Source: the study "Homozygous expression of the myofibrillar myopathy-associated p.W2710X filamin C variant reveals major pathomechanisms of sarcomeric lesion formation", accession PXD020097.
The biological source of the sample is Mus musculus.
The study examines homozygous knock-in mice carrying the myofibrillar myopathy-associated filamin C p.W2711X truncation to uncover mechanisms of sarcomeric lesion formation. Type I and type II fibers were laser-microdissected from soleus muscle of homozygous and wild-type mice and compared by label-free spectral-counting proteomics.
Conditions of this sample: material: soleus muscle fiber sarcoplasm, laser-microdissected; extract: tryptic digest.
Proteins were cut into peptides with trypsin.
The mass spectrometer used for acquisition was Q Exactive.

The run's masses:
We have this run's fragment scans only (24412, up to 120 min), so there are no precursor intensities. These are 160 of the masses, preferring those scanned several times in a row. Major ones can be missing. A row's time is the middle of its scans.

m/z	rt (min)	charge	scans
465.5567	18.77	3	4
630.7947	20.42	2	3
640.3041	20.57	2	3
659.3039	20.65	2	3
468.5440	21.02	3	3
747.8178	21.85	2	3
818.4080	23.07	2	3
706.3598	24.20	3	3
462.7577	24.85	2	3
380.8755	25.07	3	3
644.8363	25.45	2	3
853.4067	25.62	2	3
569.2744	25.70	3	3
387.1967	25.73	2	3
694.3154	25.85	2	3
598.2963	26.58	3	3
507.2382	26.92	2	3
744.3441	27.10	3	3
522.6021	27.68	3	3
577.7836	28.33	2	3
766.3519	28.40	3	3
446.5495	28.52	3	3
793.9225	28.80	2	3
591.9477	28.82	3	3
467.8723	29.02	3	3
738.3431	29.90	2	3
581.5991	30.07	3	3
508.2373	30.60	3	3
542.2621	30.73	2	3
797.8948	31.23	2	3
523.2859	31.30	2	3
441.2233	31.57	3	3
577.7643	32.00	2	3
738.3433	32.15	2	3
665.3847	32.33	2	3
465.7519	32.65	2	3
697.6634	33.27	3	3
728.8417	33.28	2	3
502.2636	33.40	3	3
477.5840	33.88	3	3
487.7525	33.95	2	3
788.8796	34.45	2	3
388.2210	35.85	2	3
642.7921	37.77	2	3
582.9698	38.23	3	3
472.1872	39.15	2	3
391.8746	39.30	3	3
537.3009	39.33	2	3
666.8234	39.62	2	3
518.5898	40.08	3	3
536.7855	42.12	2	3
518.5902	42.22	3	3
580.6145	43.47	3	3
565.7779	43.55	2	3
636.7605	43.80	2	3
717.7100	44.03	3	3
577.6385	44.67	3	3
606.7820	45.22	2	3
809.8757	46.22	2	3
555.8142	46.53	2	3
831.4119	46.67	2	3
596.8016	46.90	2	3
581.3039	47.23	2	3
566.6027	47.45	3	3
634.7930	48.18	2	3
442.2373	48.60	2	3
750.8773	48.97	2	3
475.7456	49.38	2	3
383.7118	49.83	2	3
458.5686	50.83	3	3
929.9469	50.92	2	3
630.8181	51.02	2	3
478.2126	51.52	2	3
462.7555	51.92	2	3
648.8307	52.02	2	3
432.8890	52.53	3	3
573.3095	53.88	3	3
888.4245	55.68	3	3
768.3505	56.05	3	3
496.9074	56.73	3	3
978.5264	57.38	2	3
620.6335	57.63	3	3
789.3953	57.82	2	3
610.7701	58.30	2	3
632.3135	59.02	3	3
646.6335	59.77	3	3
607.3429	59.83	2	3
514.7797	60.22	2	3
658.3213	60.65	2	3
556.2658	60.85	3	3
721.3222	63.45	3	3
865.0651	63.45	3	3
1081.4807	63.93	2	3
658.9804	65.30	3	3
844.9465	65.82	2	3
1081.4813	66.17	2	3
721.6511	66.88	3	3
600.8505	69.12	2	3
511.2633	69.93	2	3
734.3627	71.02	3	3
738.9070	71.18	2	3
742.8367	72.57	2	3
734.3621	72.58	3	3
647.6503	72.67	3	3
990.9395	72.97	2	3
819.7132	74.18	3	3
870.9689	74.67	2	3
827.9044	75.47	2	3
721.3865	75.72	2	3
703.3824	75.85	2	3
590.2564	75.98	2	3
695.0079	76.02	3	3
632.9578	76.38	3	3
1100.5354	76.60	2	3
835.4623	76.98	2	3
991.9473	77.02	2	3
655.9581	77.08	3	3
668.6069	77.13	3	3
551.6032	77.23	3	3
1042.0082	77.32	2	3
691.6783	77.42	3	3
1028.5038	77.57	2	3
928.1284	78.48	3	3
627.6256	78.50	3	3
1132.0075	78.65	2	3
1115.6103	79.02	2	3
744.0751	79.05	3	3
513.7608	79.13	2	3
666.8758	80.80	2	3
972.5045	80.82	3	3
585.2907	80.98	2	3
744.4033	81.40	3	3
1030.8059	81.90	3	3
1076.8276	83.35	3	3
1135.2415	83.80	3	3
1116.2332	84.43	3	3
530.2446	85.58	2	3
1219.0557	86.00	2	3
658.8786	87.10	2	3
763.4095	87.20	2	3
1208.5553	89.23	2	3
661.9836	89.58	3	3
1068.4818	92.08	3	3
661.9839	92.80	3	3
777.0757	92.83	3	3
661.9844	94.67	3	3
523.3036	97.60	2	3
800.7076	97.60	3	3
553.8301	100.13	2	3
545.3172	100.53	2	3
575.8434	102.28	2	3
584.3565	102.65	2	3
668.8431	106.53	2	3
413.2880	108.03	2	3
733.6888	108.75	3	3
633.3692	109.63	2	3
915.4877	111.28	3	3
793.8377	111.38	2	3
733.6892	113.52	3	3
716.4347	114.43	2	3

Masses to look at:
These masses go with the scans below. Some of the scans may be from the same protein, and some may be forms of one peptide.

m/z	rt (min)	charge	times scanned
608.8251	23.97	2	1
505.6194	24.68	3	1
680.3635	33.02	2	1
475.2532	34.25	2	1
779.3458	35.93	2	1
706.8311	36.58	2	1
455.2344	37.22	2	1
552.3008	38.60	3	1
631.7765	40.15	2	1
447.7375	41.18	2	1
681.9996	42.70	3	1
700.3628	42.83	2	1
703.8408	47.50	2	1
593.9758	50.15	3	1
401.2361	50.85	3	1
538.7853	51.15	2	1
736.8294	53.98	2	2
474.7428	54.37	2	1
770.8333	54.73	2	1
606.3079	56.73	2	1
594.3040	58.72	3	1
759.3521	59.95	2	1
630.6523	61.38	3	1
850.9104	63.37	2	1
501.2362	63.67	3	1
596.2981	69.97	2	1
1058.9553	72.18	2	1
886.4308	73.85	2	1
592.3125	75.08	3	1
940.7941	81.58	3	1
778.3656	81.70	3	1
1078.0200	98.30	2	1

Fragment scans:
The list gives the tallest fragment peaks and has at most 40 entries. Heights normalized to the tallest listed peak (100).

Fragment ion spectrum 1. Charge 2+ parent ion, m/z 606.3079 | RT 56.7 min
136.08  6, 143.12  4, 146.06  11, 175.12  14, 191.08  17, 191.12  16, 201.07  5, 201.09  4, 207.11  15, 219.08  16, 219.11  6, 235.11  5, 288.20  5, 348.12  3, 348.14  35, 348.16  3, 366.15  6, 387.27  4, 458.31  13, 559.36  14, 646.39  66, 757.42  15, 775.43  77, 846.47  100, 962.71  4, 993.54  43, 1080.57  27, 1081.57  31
Possible identities: {"MSFAESTAVLR": "confident"}
From: Titin (Ttn, A2ASS6)
Marked peaks: y1 = 175.12, a2 = 191.08, int FA-28 = 191.12, b2-18 = 201.07, int AE = 201.09, int SF-28 = 207.11, b2 = 219.08, int FA = 219.11, int SF = 235.11, y2 = 288.20, b3-18 = 348.14, int FAE = 348.16, b3 = 366.15, y3 = 387.27, y4 = 458.31, y5 = 559.36, y6 = 646.39, y7-18 = 757.42, y7 = 775.43, y8 = 846.47, y9 = 993.54, y10 = 1080.57, y10 M+1 = 1081.57

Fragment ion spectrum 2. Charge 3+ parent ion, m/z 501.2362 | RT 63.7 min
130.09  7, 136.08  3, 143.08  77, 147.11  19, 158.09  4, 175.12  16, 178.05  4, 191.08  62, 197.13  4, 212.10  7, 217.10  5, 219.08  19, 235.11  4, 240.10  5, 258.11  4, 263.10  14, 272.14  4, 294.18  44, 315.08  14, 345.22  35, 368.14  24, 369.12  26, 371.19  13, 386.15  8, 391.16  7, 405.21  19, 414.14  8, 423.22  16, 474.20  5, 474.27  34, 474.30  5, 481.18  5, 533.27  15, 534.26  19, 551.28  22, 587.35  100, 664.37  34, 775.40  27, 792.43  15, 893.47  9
Possible identities: {"SMFDQTQIQEFK": "confident"}
From: Myosin regulatory light chain 11 (Myl11, P97457)
Marked peaks: y1-17 = 130.09, y1 = 147.11, a2 = 191.08, b2 = 219.08, int FD-28 = 235.11, int QE-18 = 240.10, int QE = 258.11, int FD = 263.10, y2 = 294.18, int IQE = 371.19, int FDQ = 391.16, y3-18 = 405.21, y3 = 423.22, b4 = 481.18, y4-18 = 533.27, y4-17 = 534.26, y4 = 551.28, y5 = 664.37, y6-17 = 775.40, y6 = 792.43, y7 = 893.47

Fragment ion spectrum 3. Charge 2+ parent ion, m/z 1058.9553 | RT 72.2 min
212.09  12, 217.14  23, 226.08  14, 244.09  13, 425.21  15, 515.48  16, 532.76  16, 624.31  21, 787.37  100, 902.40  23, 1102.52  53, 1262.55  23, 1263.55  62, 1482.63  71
Possible identities: {"MINEFGYC(+57.02)SLDYGAAYSR": "fairly confident"}
From: Titin (Ttn, A2ASS6)
Marked peaks: a2 = 217.14, int NE-18 = 226.08, int NE = 244.09, y3 = 425.21, y6 = 624.31, y7 = 787.37, y8 = 902.40, y10 = 1102.52, y11 = 1262.55, y13 = 1482.63

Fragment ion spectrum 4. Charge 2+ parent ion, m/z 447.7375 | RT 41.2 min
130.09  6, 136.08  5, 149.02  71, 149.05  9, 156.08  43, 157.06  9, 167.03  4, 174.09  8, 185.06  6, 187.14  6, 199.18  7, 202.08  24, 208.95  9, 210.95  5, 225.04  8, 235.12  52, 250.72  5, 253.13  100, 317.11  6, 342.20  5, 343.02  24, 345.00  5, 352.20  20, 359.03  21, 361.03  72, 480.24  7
Possible identities: {"NSDIIVPH": "confident"}
From: Titin (Ttn, A2ASS6)
Marked peaks: y1 = 156.08, a2 = 174.09, b2-17 = 185.06, b2 = 202.08, y2-18 = 235.12, y2 = 253.13, b3 = 317.11, int DII = 342.20, y3 = 352.20

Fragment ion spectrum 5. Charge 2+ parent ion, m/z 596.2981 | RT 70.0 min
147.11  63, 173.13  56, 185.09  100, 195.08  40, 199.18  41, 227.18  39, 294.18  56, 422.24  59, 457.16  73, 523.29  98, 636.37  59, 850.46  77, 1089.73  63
Possible identities: {"DPEDVITGAFK": "confident"}
From: Myosin regulatory light chain 11 (Myl11, P97457)
Marked peaks: y1 = 147.11, a2 = 185.09, b2-18 = 195.08, y2 = 294.18, y4 = 422.24, b4 = 457.16, y5 = 523.29, y6 = 636.37, y8 = 850.46

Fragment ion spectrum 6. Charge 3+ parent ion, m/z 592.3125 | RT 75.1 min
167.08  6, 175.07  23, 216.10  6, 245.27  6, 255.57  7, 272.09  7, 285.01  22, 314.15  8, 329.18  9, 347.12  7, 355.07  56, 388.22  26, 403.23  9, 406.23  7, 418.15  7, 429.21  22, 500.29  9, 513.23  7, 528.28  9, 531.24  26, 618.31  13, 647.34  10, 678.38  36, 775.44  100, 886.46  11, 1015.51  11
Possible identities: {"DSSGALIVQEPPSFVTK": "fairly confident"}
From: Titin (Ttn, A2ASS6)
Marked peaks: a2 = 175.07, int SGA = 216.10, b3-18 = 272.09, int SGAL = 329.18, b4 = 347.12, y7(2+) = 388.22, b5 = 418.15, int PPSF = 429.21, b6-18 = 513.23, int PPSFV = 528.28, b6 = 531.24, y6 = 678.38, y7 = 775.44, y8-18 = 886.46, y9-17 = 1015.51

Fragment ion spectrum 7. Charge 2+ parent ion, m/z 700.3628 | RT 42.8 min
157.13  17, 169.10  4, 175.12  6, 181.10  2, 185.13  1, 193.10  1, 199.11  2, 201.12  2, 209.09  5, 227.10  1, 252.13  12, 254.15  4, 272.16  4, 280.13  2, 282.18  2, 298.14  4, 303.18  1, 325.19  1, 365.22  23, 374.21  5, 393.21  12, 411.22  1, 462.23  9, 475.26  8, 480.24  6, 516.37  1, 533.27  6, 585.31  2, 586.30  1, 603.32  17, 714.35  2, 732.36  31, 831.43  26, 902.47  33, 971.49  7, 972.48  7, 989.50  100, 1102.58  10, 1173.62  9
Possible identities: {"EPAISAVEQTAQR": "confident"}
From: Titin (Ttn, A2ASS6)
Marked peaks: int AI-28 = 157.13, int PA = 169.10, y1 = 175.12, int AI = 185.13, a2 = 199.11, int IS = 201.12, b2-18 = 209.09, b2 = 227.10, int AIS-18 = 254.15, int AIS = 272.16, b3-18 = 280.13, int PAI = 282.18, b3 = 298.14, y2 = 303.18, y3 = 374.21, b4-18 = 393.21, b4 = 411.22, y4 = 475.26, b5-18 = 480.24, y5-18 = 585.31, y5-17 = 586.30, y5 = 603.32, y6-18 = 714.35, y6 = 732.36, y7 = 831.43, y8 = 902.47, y9-18 = 971.49, y9-18 M+1 = 972.48, y9 = 989.50, y10 = 1102.58, y11 = 1173.62

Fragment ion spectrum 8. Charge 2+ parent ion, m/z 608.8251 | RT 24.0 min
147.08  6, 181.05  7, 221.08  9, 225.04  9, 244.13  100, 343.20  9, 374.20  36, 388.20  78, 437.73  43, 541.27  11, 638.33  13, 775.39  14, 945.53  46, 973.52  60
Possible identities: {"RPASEPHVVPQ": "confident"}
From: Titin (Ttn, A2ASS6)
Marked peaks: y1 = 147.08, y2 = 244.13, y3 = 343.20, b7(2+) = 388.20, b8(2+) = 437.73, b5 = 541.27, b6 = 638.33, b7 = 775.39, a9 = 945.53, b9 = 973.52

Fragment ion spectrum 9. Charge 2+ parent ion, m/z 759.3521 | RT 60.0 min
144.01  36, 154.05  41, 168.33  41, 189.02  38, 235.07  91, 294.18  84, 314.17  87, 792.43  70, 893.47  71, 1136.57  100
Compared with scan 2, this peptide measures about 16.00 Da heavier. Recurring here: scan 2's y2, y6 and y7.
Possible identities: {"SM(+15.99)FDQTQIQEFK": "fairly confident"}
From: Myosin regulatory light chain 11 (Myl11, P97457)
Marked peaks: b2 = 235.07, y2 = 294.18, y6 = 792.43, y7 = 893.47, y9 = 1136.57

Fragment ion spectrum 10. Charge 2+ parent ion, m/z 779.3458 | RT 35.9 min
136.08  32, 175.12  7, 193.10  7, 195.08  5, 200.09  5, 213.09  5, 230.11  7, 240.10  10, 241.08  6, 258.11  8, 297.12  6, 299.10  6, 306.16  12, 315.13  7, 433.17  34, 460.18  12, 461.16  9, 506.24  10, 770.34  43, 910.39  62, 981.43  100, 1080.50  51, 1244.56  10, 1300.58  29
Possible identities: {"QEGYVASSTEAEMR": "confident"}
From: Titin (Ttn, A2ASS6)
Marked peaks: imm Y = 136.08, y1 = 175.12, a2 = 230.11, b2-18 = 240.10, b2-17 = 241.08, b2 = 258.11, b3-18 = 297.12, y2 = 306.16, b3 = 315.13, b4-18 = 460.18, b4-17 = 461.16, y4 = 506.24, prec-18(2+) = 770.34, y8 = 910.39, y9 = 981.43, y10 = 1080.50, y12 = 1300.58

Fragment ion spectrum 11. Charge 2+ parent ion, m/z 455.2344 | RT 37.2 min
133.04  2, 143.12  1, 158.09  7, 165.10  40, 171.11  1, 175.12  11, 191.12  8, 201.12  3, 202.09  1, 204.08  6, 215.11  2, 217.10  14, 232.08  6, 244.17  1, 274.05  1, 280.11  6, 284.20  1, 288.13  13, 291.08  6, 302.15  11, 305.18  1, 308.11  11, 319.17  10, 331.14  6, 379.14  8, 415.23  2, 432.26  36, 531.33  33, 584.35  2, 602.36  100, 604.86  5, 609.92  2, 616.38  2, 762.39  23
Possible identities: {"FC(+57.02)AVISGR": "confident"}
From: Titin (Ttn, A2ASS6)
Marked peaks: imm C(cam) = 133.04, int AV-28 = 143.12, y1-17 = 158.09, int AV = 171.11, y1 = 175.12, int IS = 201.12, int C(+57.02)A-28 = 204.08, y2-17 = 215.11, int C(+57.02)A = 232.08, a2 = 280.11, int AVI = 284.20, y3-17 = 302.15, b2 = 308.11, y3 = 319.17, int C(+57.02)AV = 331.14, b3 = 379.14, y4-17 = 415.23, y4 = 432.26, y5 = 531.33, y6-18 = 584.35, y6 = 602.36, y7 = 762.39

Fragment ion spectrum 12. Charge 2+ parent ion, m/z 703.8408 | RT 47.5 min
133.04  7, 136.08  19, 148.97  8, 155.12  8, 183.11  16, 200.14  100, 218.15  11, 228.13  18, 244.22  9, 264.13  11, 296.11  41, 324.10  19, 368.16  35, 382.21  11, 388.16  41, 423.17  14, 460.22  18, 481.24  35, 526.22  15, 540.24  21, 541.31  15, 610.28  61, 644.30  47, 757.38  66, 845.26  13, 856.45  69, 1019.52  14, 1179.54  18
Possible identities: {"NIC(+57.02)YVITH(+15.99)GDAK": "leaning"}
From: Myosin regulatory light chain 11 (Myl11, P97457), if the peptide is right
Marked peaks: imm C(cam) = 133.04, imm Y = 136.08, a2 = 200.14, y2 = 218.15, b2 = 228.13, int C(+57.02)Y-28 = 296.11, int C(+57.02)Y = 324.10, b3 = 388.16, int C(+57.02)YV = 423.17, y5-17 = 526.22, y6 = 644.30, y7 = 757.38, y8 = 856.45, y9 = 1019.52, y10 = 1179.54

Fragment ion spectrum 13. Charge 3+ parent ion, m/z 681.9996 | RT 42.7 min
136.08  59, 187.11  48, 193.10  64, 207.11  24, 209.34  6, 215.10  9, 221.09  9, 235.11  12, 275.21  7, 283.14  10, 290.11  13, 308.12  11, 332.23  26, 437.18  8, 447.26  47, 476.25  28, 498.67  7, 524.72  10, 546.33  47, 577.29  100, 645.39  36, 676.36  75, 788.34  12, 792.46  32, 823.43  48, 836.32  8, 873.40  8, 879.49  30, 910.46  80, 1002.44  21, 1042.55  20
Possible identities: {"DVTKEDQGEYSFVVDGKK": "confident"}
From: Titin (Ttn, A2ASS6)
Marked peaks: imm Y = 136.08, a2 = 187.11, int SF-28 = 207.11, b2 = 215.10, int SF = 235.11, y2 = 275.21, y3 = 332.23, y4 = 447.26, y5 = 546.33, y10-18(2+) = 577.29, y6 = 645.39, y7 = 792.46, b8 = 873.40, y8 = 879.49, b9 = 1002.44, y9 = 1042.55

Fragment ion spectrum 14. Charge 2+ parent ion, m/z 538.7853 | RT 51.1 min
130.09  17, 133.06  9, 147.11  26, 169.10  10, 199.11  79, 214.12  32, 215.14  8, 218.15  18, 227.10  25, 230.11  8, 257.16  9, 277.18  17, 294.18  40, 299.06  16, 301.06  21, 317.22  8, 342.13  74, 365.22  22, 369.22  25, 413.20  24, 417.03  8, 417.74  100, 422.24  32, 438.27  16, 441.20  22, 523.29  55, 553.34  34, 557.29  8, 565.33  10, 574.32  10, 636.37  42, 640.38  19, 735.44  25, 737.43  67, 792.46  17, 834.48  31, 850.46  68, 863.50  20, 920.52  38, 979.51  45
Compared with scan 5, this peptide measures about 115.03 Da lighter. Recurring here: that scan's y1, y2, y4, y5, y6 and y8. Shifted by that mass: that scan's b4 to 342.13 (b3 here).
Possible identities: {"PEDVITGAFK": "confident"}
From: Myosin regulatory light chain 11 (Myl11, P97457)
Marked peaks: y1-17 = 130.09, y1 = 147.11, a2 = 199.11, int IT = 215.14, b2 = 227.10, int TGA = 230.11, y2 = 294.18, b3 = 342.13, y3 = 365.22, a4 = 413.20, y4 = 422.24, b4 = 441.20, y5 = 523.29, y6 = 636.37, y7 = 735.44, y8 = 850.46, y9 = 979.51

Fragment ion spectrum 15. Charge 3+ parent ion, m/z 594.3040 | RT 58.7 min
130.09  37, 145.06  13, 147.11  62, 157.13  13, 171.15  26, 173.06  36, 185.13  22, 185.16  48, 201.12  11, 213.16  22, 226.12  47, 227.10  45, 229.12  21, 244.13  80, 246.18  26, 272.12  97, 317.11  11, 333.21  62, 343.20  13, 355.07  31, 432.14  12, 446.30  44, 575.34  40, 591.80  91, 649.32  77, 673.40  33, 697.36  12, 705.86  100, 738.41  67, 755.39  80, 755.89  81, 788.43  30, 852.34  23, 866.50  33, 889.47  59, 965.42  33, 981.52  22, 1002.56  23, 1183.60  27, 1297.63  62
Possible identities: {"N(+0.98)GVVLDSNDKYEISVK": "fairly confident"}
From: Titin (Ttn, A2ASS6)
Marked peaks: y1-17 = 130.09, a2 = 145.06, y1 = 147.11, b2 = 173.06, int VL-28 = 185.16, int IS = 201.12, int VL = 213.16, int LD = 229.12, a3 = 244.13, y2 = 246.18, b3 = 272.12, int DSN = 317.11, y3 = 333.21, int DSND = 432.14, y4 = 446.30, y5 = 575.34, y10(2+) = 591.80, y11(2+) = 649.32, y12(2+) = 705.86, y6 = 738.41, y13(2+) = 755.39, y13(2+) M+1 = 755.89, y7 = 866.50, y8 = 981.52, y11 = 1297.63

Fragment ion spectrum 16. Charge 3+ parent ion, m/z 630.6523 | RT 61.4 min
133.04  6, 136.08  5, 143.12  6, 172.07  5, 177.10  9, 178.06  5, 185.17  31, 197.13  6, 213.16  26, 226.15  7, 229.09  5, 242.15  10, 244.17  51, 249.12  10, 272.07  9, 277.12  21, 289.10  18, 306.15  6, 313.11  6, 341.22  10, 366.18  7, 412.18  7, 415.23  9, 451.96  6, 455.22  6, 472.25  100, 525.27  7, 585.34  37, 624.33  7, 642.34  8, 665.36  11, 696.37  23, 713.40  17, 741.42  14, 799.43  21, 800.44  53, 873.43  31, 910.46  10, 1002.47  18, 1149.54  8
Possible identities: {"LVEGGSVVFEC(+57.02)QIGGNPK": "confident"}
From: Titin (Ttn, A2ASS6)
Marked peaks: imm C(cam) = 133.04, int GN = 172.07, a2 = 185.17, b2 = 213.16, y2-18 = 226.15, int GGN = 229.09, int QI = 242.15, y2 = 244.17, int FE-28 = 249.12, int FE = 277.12, int C(+57.02)Q = 289.10, y4 = 415.23, y5-17 = 455.22, y5 = 472.25, b6-18 = 525.27, y6 = 585.34, b7-18 = 624.33, b7 = 642.34, y7-17 = 696.37, y7 = 713.40, b8 = 741.42, y8 = 873.43, y9 = 1002.47, y10 = 1149.54

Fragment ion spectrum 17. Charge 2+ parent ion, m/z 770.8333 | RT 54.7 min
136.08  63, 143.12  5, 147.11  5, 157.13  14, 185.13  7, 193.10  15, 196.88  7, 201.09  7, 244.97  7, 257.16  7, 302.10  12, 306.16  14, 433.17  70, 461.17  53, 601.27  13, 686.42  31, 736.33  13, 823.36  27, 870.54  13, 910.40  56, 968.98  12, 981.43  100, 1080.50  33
Compared with scan 10, this peptide measures about 17.03 Da lighter. Shared peaks include that scan's y2, y8, y9 and y10.
Possible identities: {"(-17.03)-QEGYVASSTEAEMR": "fairly confident"}
From: Titin (Ttn, A2ASS6)
Marked peaks: imm Y = 136.08, int EA = 201.09, y2 = 306.16, a4 = 433.17, b4 = 461.17, y6 = 736.33, y7 = 823.36, y8 = 910.40, y9 = 981.43, y10 = 1080.50

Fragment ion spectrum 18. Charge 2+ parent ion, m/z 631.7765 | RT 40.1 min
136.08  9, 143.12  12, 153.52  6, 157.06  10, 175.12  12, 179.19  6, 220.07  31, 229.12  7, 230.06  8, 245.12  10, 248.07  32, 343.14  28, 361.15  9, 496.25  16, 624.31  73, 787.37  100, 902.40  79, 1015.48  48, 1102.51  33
Relative to scan 3, this peptide measures about 854.36 Da lighter. Recurring here: that scan's y6, y7, y8 and y10.
Possible identities: {"C(+57.02)SLDYGAAYSR": "confident"}
From: Titin (Ttn, A2ASS6)
Marked peaks: imm Y = 136.08, y1 = 175.12, a2 = 220.07, int LD = 229.12, b2-18 = 230.06, y2-17 = 245.12, b2 = 248.07, b3-18 = 343.14, b3 = 361.15, y4 = 496.25, y6 = 624.31, y7 = 787.37, y8 = 902.40, y9 = 1015.48, y10 = 1102.51

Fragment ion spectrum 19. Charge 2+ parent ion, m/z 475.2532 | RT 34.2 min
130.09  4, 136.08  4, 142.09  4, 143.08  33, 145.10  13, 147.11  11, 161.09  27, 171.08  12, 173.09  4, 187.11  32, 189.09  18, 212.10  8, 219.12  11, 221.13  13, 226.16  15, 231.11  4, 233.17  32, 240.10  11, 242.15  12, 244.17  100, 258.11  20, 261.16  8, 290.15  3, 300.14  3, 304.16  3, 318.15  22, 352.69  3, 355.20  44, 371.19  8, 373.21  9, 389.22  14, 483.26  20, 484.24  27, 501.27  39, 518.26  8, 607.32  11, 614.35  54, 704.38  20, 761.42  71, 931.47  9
Possible identities: {"STFIQEPK": "confident"}
From: Titin (Ttn, A2ASS6)
Marked peaks: y1-17 = 130.09, y1 = 147.11, a2 = 161.09, b2-18 = 171.08, b2 = 189.09, y2-18 = 226.16, int FI-28 = 233.17, int QE-18 = 240.10, int IQ = 242.15, y2 = 244.17, int QE = 258.11, int FI = 261.16, b3-18 = 318.15, y3-18 = 355.20, int IQE = 371.19, y3 = 373.21, int FIQ = 389.22, y4-18 = 483.26, y4-17 = 484.24, y4 = 501.27, int FIQE = 518.26, y5 = 614.35, y6 = 761.42

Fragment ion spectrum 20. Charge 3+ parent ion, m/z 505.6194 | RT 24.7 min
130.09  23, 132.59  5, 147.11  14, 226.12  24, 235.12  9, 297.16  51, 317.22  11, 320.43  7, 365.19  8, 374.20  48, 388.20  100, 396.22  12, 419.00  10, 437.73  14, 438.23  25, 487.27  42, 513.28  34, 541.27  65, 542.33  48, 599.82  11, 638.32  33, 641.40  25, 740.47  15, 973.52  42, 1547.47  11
Compared with scan 8, the neutral mass is about 298.20 Da heavier. The peaks in common include scan 8's b5, b6, b7(2+), b8(2+) and b9. Moved by the same mass: scan 8's y2 to 542.33 (y5 here), y3 to 641.40 (y6 here).
Possible identities: {"RPASEPHVVPQAVK": "confident"}
From: Titin (Ttn, A2ASS6)
Marked peaks: y1-17 = 130.09, y1 = 147.11, int PQ = 226.12, int PH = 235.12, int PQA = 297.16, y3 = 317.22, b7(2+) = 388.20, int VPQA = 396.22, b8(2+) = 437.73, b9(2+) = 487.27, a5 = 513.28, b5 = 541.27, y5 = 542.33, b11(2+) = 599.82, b6 = 638.32, y6 = 641.40, y7 = 740.47, b9 = 973.52

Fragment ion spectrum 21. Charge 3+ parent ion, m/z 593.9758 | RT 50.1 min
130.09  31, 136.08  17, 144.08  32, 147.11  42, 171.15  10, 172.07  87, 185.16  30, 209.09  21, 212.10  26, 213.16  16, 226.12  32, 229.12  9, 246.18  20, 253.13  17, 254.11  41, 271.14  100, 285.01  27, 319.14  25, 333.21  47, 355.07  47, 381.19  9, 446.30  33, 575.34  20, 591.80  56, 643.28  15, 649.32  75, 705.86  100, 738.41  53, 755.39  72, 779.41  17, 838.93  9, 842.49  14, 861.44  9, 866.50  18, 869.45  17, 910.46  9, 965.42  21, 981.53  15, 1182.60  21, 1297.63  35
Against scan 15, this peptide measures about 0.98 Da lighter. Shared peaks include that scan's y6, y7, y8, y10(2+), y11, y11(2+), y12(2+) and y13(2+). Moved by the same mass: that scan's b2 to 172.07, b3 to 271.14.
Possible identities: {"NGVVLDSNDKYEISVK": "confident"}
From: Titin (Ttn, A2ASS6)
Marked peaks: y1-17 = 130.09, imm Y = 136.08, a2 = 144.08, y1 = 147.11, b2 = 172.07, int VL-28 = 185.16, int VL = 213.16, int LD = 229.12, y2 = 246.18, b3-18 = 253.13, b3-17 = 254.11, b3 = 271.14, y3 = 333.21, y4 = 446.30, y5 = 575.34, y10(2+) = 591.80, y11(2+) = 649.32, y12(2+) = 705.86, y6 = 738.41, y13(2+) = 755.39, y7 = 866.50, y8 = 981.53, y10 = 1182.60, y11 = 1297.63

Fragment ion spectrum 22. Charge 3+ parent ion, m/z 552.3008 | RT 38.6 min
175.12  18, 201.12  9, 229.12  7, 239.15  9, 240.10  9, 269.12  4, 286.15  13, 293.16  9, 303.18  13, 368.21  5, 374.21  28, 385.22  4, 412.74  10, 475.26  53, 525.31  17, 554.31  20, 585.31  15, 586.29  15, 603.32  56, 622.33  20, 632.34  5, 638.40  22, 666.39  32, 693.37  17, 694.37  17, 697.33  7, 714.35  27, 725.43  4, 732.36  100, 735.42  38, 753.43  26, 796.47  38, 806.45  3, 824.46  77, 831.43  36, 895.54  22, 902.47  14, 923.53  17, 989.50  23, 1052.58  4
Compared with scan 7, the neutral mass is about 255.17 Da heavier. The peaks in common include that scan's y2, y3, y4, y5, y6, y7, y8 and y9. Moved by the same mass: scan 7's b4 to 666.39 (b6 here).
Possible identities: {"VREPAISAVEQTAQR": "confident"}
From: Titin (Ttn, A2ASS6)
Marked peaks: y1 = 175.12, int IS = 201.12, int VE = 229.12, b2-17 = 239.15, y2-17 = 286.15, y5-18(2+) = 293.16, y2 = 303.18, b7-18(2+) = 368.21, y3 = 374.21, b3 = 385.22, b8(2+) = 412.74, y4 = 475.26, y5-18 = 585.31, y5-17 = 586.29, y5 = 603.32, b12-18(2+) = 632.34, a6 = 638.40, b6 = 666.39, y6-18 = 714.35, a7 = 725.43, y6 = 732.36, b7-18 = 735.42, b7 = 753.43, a8 = 796.47, b8-18 = 806.45, b8 = 824.46, y7 = 831.43, a9 = 895.54, y8 = 902.47, b9 = 923.53, y9 = 989.50, b10 = 1052.58

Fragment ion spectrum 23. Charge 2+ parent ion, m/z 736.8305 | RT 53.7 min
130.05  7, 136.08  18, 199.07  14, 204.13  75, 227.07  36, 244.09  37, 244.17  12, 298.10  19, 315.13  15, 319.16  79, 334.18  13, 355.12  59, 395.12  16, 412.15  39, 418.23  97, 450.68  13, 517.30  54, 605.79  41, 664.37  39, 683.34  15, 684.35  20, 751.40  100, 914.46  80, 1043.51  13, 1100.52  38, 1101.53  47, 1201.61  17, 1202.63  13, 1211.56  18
Possible identities: {"EDQGEYSFVVDGK": "confident"}
From: Titin (Ttn, A2ASS6)
Marked peaks: imm Y = 136.08, y2 = 204.13, b2-18 = 227.07, int DQ = 244.09, int QGE = 315.13, y3 = 319.16, int SFV = 334.18, b3-18 = 355.12, b4-18 = 412.15, y4 = 418.23, y5 = 517.30, y11-18(2+) = 605.79, y6 = 664.37, y7 = 751.40, y8 = 914.46, y9 = 1043.51, y10 = 1100.52, y10 M+1 = 1101.53, y11-17 = 1211.56

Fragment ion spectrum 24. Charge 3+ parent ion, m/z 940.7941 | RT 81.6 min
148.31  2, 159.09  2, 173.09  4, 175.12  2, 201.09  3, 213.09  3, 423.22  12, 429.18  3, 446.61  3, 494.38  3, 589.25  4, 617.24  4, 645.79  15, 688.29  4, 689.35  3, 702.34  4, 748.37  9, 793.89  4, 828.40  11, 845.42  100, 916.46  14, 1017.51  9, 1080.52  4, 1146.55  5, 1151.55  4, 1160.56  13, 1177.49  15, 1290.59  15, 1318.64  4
Possible identities: {"ATN(+0.98)GSGQATSTAELLVTAETAPPNFSQR": "leaning"}
From: Titin (Ttn, A2ASS6), if the peptide is right
Marked peaks: b2 = 173.09, y1 = 175.12, int AE = 201.09, y7(2+) = 423.22, b8 = 688.29, y6 = 748.37, y7-17 = 828.40, y7 = 845.42, y8 = 916.46, y9 = 1017.51, y10 = 1146.55, b13 = 1177.49, y12 = 1318.64

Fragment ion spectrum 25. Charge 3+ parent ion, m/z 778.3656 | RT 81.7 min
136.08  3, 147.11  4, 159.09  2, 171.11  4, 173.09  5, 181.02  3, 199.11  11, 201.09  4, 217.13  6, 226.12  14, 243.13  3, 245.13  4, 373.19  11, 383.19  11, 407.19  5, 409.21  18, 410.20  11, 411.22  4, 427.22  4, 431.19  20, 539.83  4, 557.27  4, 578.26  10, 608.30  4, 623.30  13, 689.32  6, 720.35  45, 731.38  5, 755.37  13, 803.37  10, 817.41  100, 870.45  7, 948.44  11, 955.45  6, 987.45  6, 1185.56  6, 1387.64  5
Possible identities: {"AEPTPSPQFPFADMPPPDTYK": "fairly confident"}
From: Titin (Ttn, A2ASS6)
Marked peaks: imm Y = 136.08, y1 = 147.11, int PT-28 = 171.11, a2 = 173.09, int PT = 199.11, b2 = 201.09, int FP-28 = 217.13, int PQ = 226.12, int FP = 245.13, int PQF = 373.19, int PTPS = 383.19, int PPPD = 407.19, y7(2+) = 409.21, int PSPQ = 410.20, y3 = 411.22, int PFAD = 431.19, int PSPQF = 557.27, int PTPSPQ = 608.30, y5 = 623.30, y6 = 720.35, y7 = 817.41, y8 = 948.44, b9 = 955.45

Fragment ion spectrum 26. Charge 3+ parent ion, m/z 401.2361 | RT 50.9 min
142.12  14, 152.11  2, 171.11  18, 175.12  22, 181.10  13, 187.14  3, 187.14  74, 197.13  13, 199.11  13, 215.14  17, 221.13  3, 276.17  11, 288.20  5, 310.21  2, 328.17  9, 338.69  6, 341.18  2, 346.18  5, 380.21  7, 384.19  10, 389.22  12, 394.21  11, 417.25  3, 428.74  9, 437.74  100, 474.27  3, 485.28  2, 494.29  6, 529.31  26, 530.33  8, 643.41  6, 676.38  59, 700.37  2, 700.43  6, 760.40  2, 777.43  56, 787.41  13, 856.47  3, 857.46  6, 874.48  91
Possible identities: {"ITIPTFKPER": "confident"}
From: Titin (Ttn, A2ASS6)
Marked peaks: int PT-28 = 171.11, y1 = 175.12, int PT-18 = 181.10, a2 = 187.14, b2-18 = 197.13, int PT = 199.11, b2 = 215.14, int FK = 276.17, b3-18 = 310.21, int PTF-18 = 328.17, y5(2+) = 338.69, int PTF = 346.18, y6-18(2+) = 380.21, y3-17 = 384.19, y6(2+) = 389.22, y7-18(2+) = 428.74, y7(2+) = 437.74, int PTFK = 474.27, y8-18(2+) = 485.28, y8(2+) = 494.29, y4 = 529.31, y5 = 676.38, y6-17 = 760.40, y6 = 777.43, y7-18 = 856.47, y7-17 = 857.46, y7 = 874.48

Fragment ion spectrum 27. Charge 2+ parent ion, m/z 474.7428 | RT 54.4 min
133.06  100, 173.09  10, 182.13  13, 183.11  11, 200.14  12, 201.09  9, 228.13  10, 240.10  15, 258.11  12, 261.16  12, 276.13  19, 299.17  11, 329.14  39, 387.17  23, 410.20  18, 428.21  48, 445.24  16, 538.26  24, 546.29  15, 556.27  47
Possible identities: {"QVAEQFLN": "confident"}
From: Cytochrome b-c1 complex subunit 2, mitochondrial (Uqcrc2, Q9DB77)
Marked peaks: y1 = 133.06, int AE-28 = 173.09, a2 = 200.14, int AE = 201.09, b2 = 228.13, int EQ-18 = 240.10, int EQ = 258.11, int FL = 261.16, int QF = 276.13, b3 = 299.17, int AEQ = 329.14, b4-18 = 410.20, b4 = 428.21, b5-18 = 538.26, b5 = 556.27

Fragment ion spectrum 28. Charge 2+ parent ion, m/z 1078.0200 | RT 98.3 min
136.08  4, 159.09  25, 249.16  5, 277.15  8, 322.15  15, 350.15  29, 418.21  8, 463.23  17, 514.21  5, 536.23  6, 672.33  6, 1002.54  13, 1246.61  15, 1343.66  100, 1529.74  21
Possible identities: {"IYWYWPEDNVC(+57.02)ELVIR": "fairly confident"}
From: Titin (Ttn, A2ASS6)
Marked peaks: imm Y = 136.08, imm W = 159.09, a2 = 249.16, b2 = 277.15, int YW-28 = 322.15, int YW = 350.15, b3 = 463.23, int WYW = 536.23, y11(2+) = 672.33, y8 = 1002.54, y10 = 1246.61, y11 = 1343.66, y12 = 1529.74

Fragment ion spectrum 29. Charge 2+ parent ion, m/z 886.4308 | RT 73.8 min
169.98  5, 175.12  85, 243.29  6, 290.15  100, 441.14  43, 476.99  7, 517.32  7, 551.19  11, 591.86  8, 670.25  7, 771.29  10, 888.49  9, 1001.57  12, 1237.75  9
Possible identities: {"KQFLEELLTTQC(+47.98)DR": "fairly confident"}
From: Myosin regulatory light chain 11 (Myl11, P97457)
Marked peaks: y1 = 175.12, y2 = 290.15, y3 = 441.14, b4 = 517.32, y4-18 = 551.19, y5 = 670.25, y6 = 771.29, b7 = 888.49, b8 = 1001.57

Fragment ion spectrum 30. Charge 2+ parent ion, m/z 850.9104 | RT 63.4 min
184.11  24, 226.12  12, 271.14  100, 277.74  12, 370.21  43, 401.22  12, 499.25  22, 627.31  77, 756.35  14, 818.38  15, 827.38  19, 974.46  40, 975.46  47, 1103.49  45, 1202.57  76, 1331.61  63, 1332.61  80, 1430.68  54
Possible identities: {"(+57.02)-VNVEVEFAEPEPER": "leaning"}
From: Titin (Ttn, A2ASS6), if the peptide is right
Marked peaks: b2 = 271.14, b3 = 370.21, y3 = 401.22, b4 = 499.25, y5 = 627.31, y6 = 756.35, y7 = 827.38, y8 = 974.46, y8 M+1 = 975.46, y9 = 1103.49, y10 = 1202.57, y11 = 1331.61, y11 M+1 = 1332.61, y12 = 1430.68

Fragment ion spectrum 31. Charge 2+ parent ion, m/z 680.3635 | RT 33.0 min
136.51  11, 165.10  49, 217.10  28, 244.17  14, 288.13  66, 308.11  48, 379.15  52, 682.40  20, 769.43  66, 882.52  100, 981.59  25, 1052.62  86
Relative to scan 11, the neutral mass is about 450.26 Da heavier. The peaks in common include that scan's b2 and b3. Moved by the same mass: scan 11's y3 to 769.43 (y7 here), y4 to 882.52 (y8 here), y5 to 981.59 (y9 here), y6 to 1052.62 (y10 here).
Possible identities: {"FC(+57.02)AVISGRPQPK": "confident"}
From: Titin (Ttn, A2ASS6)
Marked peaks: y2 = 244.17, b2 = 308.11, b3 = 379.15, y6 = 682.40, y7 = 769.43, y8 = 882.52, y9 = 981.59, y10 = 1052.62

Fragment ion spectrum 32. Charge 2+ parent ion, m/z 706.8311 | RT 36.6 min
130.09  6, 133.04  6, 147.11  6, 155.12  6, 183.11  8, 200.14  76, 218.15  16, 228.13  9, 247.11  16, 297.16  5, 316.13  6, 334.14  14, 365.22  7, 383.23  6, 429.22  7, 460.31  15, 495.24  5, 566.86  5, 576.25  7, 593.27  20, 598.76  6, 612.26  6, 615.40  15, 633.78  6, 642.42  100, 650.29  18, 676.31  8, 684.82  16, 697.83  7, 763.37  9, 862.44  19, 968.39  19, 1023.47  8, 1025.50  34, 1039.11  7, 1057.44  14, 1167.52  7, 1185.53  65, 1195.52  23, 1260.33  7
Possible identities: {"NIC(+57.02)YVITHGDAK with a sodium ion in place of a proton (+21.982 Da); the site is not settled": "fairly confident"}
From: Myosin regulatory light chain 11 (Myl11, P97457)
Marked peaks: y1-17 = 130.09, imm C(cam) = 133.04, y1 = 147.11, a2 = 200.14, y2 = 218.15, b2 = 228.13, y10(2+) = 593.27, b11(2+) = 633.78, prec-18(2+) = 697.83, y8 = 862.44, y9 = 1025.50, y10-18 = 1167.52, y10 = 1185.53, b10 = 1195.52

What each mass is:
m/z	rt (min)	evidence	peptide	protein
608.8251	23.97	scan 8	RPASEPHVVPQ	Ttn
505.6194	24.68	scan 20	RPASEPHVVPQAVK	Ttn
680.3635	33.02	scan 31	FC(+57.02)AVISGRPQPK	Ttn
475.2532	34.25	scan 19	STFIQEPK	Ttn
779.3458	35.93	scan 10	QEGYVASSTEAEMR	Ttn
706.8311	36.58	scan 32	NIC(+57.02)YVITHGDAK with a sodium ion in place of a proton (+21.982 Da) (unlocalised)	Myl11
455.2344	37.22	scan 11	FC(+57.02)AVISGR	Ttn
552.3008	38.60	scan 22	VREPAISAVEQTAQR	Ttn
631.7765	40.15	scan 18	C(+57.02)SLDYGAAYSR	Ttn
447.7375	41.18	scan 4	NSDIIVPH	Ttn
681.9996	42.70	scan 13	DVTKEDQGEYSFVVDGKK	Ttn
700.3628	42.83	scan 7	EPAISAVEQTAQR	Ttn
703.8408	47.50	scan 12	NIC(+57.02)YVITH(+15.99)GDAK (uncertain)	Myl11, if the peptide is right
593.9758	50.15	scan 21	NGVVLDSNDKYEISVK	Ttn
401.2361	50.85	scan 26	ITIPTFKPER	Ttn
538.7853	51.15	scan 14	PEDVITGAFK	Myl11
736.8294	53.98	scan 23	EDQGEYSFVVDGK	Ttn
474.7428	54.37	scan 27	QVAEQFLN	Uqcrc2
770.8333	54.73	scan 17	(-17.03)-QEGYVASSTEAEMR	Ttn
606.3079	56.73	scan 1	MSFAESTAVLR	Ttn
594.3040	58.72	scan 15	N(+0.98)GVVLDSNDKYEISVK	Ttn
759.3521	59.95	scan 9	SM(+15.99)FDQTQIQEFK	Myl11
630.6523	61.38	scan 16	LVEGGSVVFEC(+57.02)QIGGNPK	Ttn
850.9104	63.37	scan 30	(+57.02)-VNVEVEFAEPEPER (uncertain)	Ttn, if the peptide is right
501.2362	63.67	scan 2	SMFDQTQIQEFK	Myl11
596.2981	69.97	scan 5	DPEDVITGAFK	Myl11
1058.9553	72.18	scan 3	MINEFGYC(+57.02)SLDYGAAYSR	Ttn
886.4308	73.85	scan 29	KQFLEELLTTQC(+47.98)DR	Myl11
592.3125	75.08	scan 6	DSSGALIVQEPPSFVTK	Ttn
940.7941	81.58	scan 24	ATN(+0.98)GSGQATSTAELLVTAETAPPNFSQR (uncertain)	Ttn, if the peptide is right
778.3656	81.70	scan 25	AEPTPSPQFPFADMPPPDTYK	Ttn
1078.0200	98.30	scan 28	IYWYWPEDNVC(+57.02)ELVIR	Ttn

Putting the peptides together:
- Scans 1, 3, 4, 6, 7, 8, 10, 11, 13, 15, 16, 17, 18, 19, 20, 21, 22, 23, 25, 26, 28 and 31: 20 peptides of Titin (Ttn, A2ASS6). These scans cover residues 346-359, 437-451, 753-766, 874-894, 1095-1112, 1196-1203, 1598-1605, 1759-1776, 2065-2074, 2130-2145, 2333-2350, 2749-2764, 3264-3275, 5083-5099 and 5236-5246 of its 35213 residues. Scans 24 and 30 may belong here too.
- Scans 2, 5, 9, 14, 29 and 32: 5 peptides of Myosin regulatory light chain 11 (Myl11, P97457). These scans cover residues 20-31, 95-105, 117-130 and 155-166 of its 169 residues. Scan 12 may belong here too.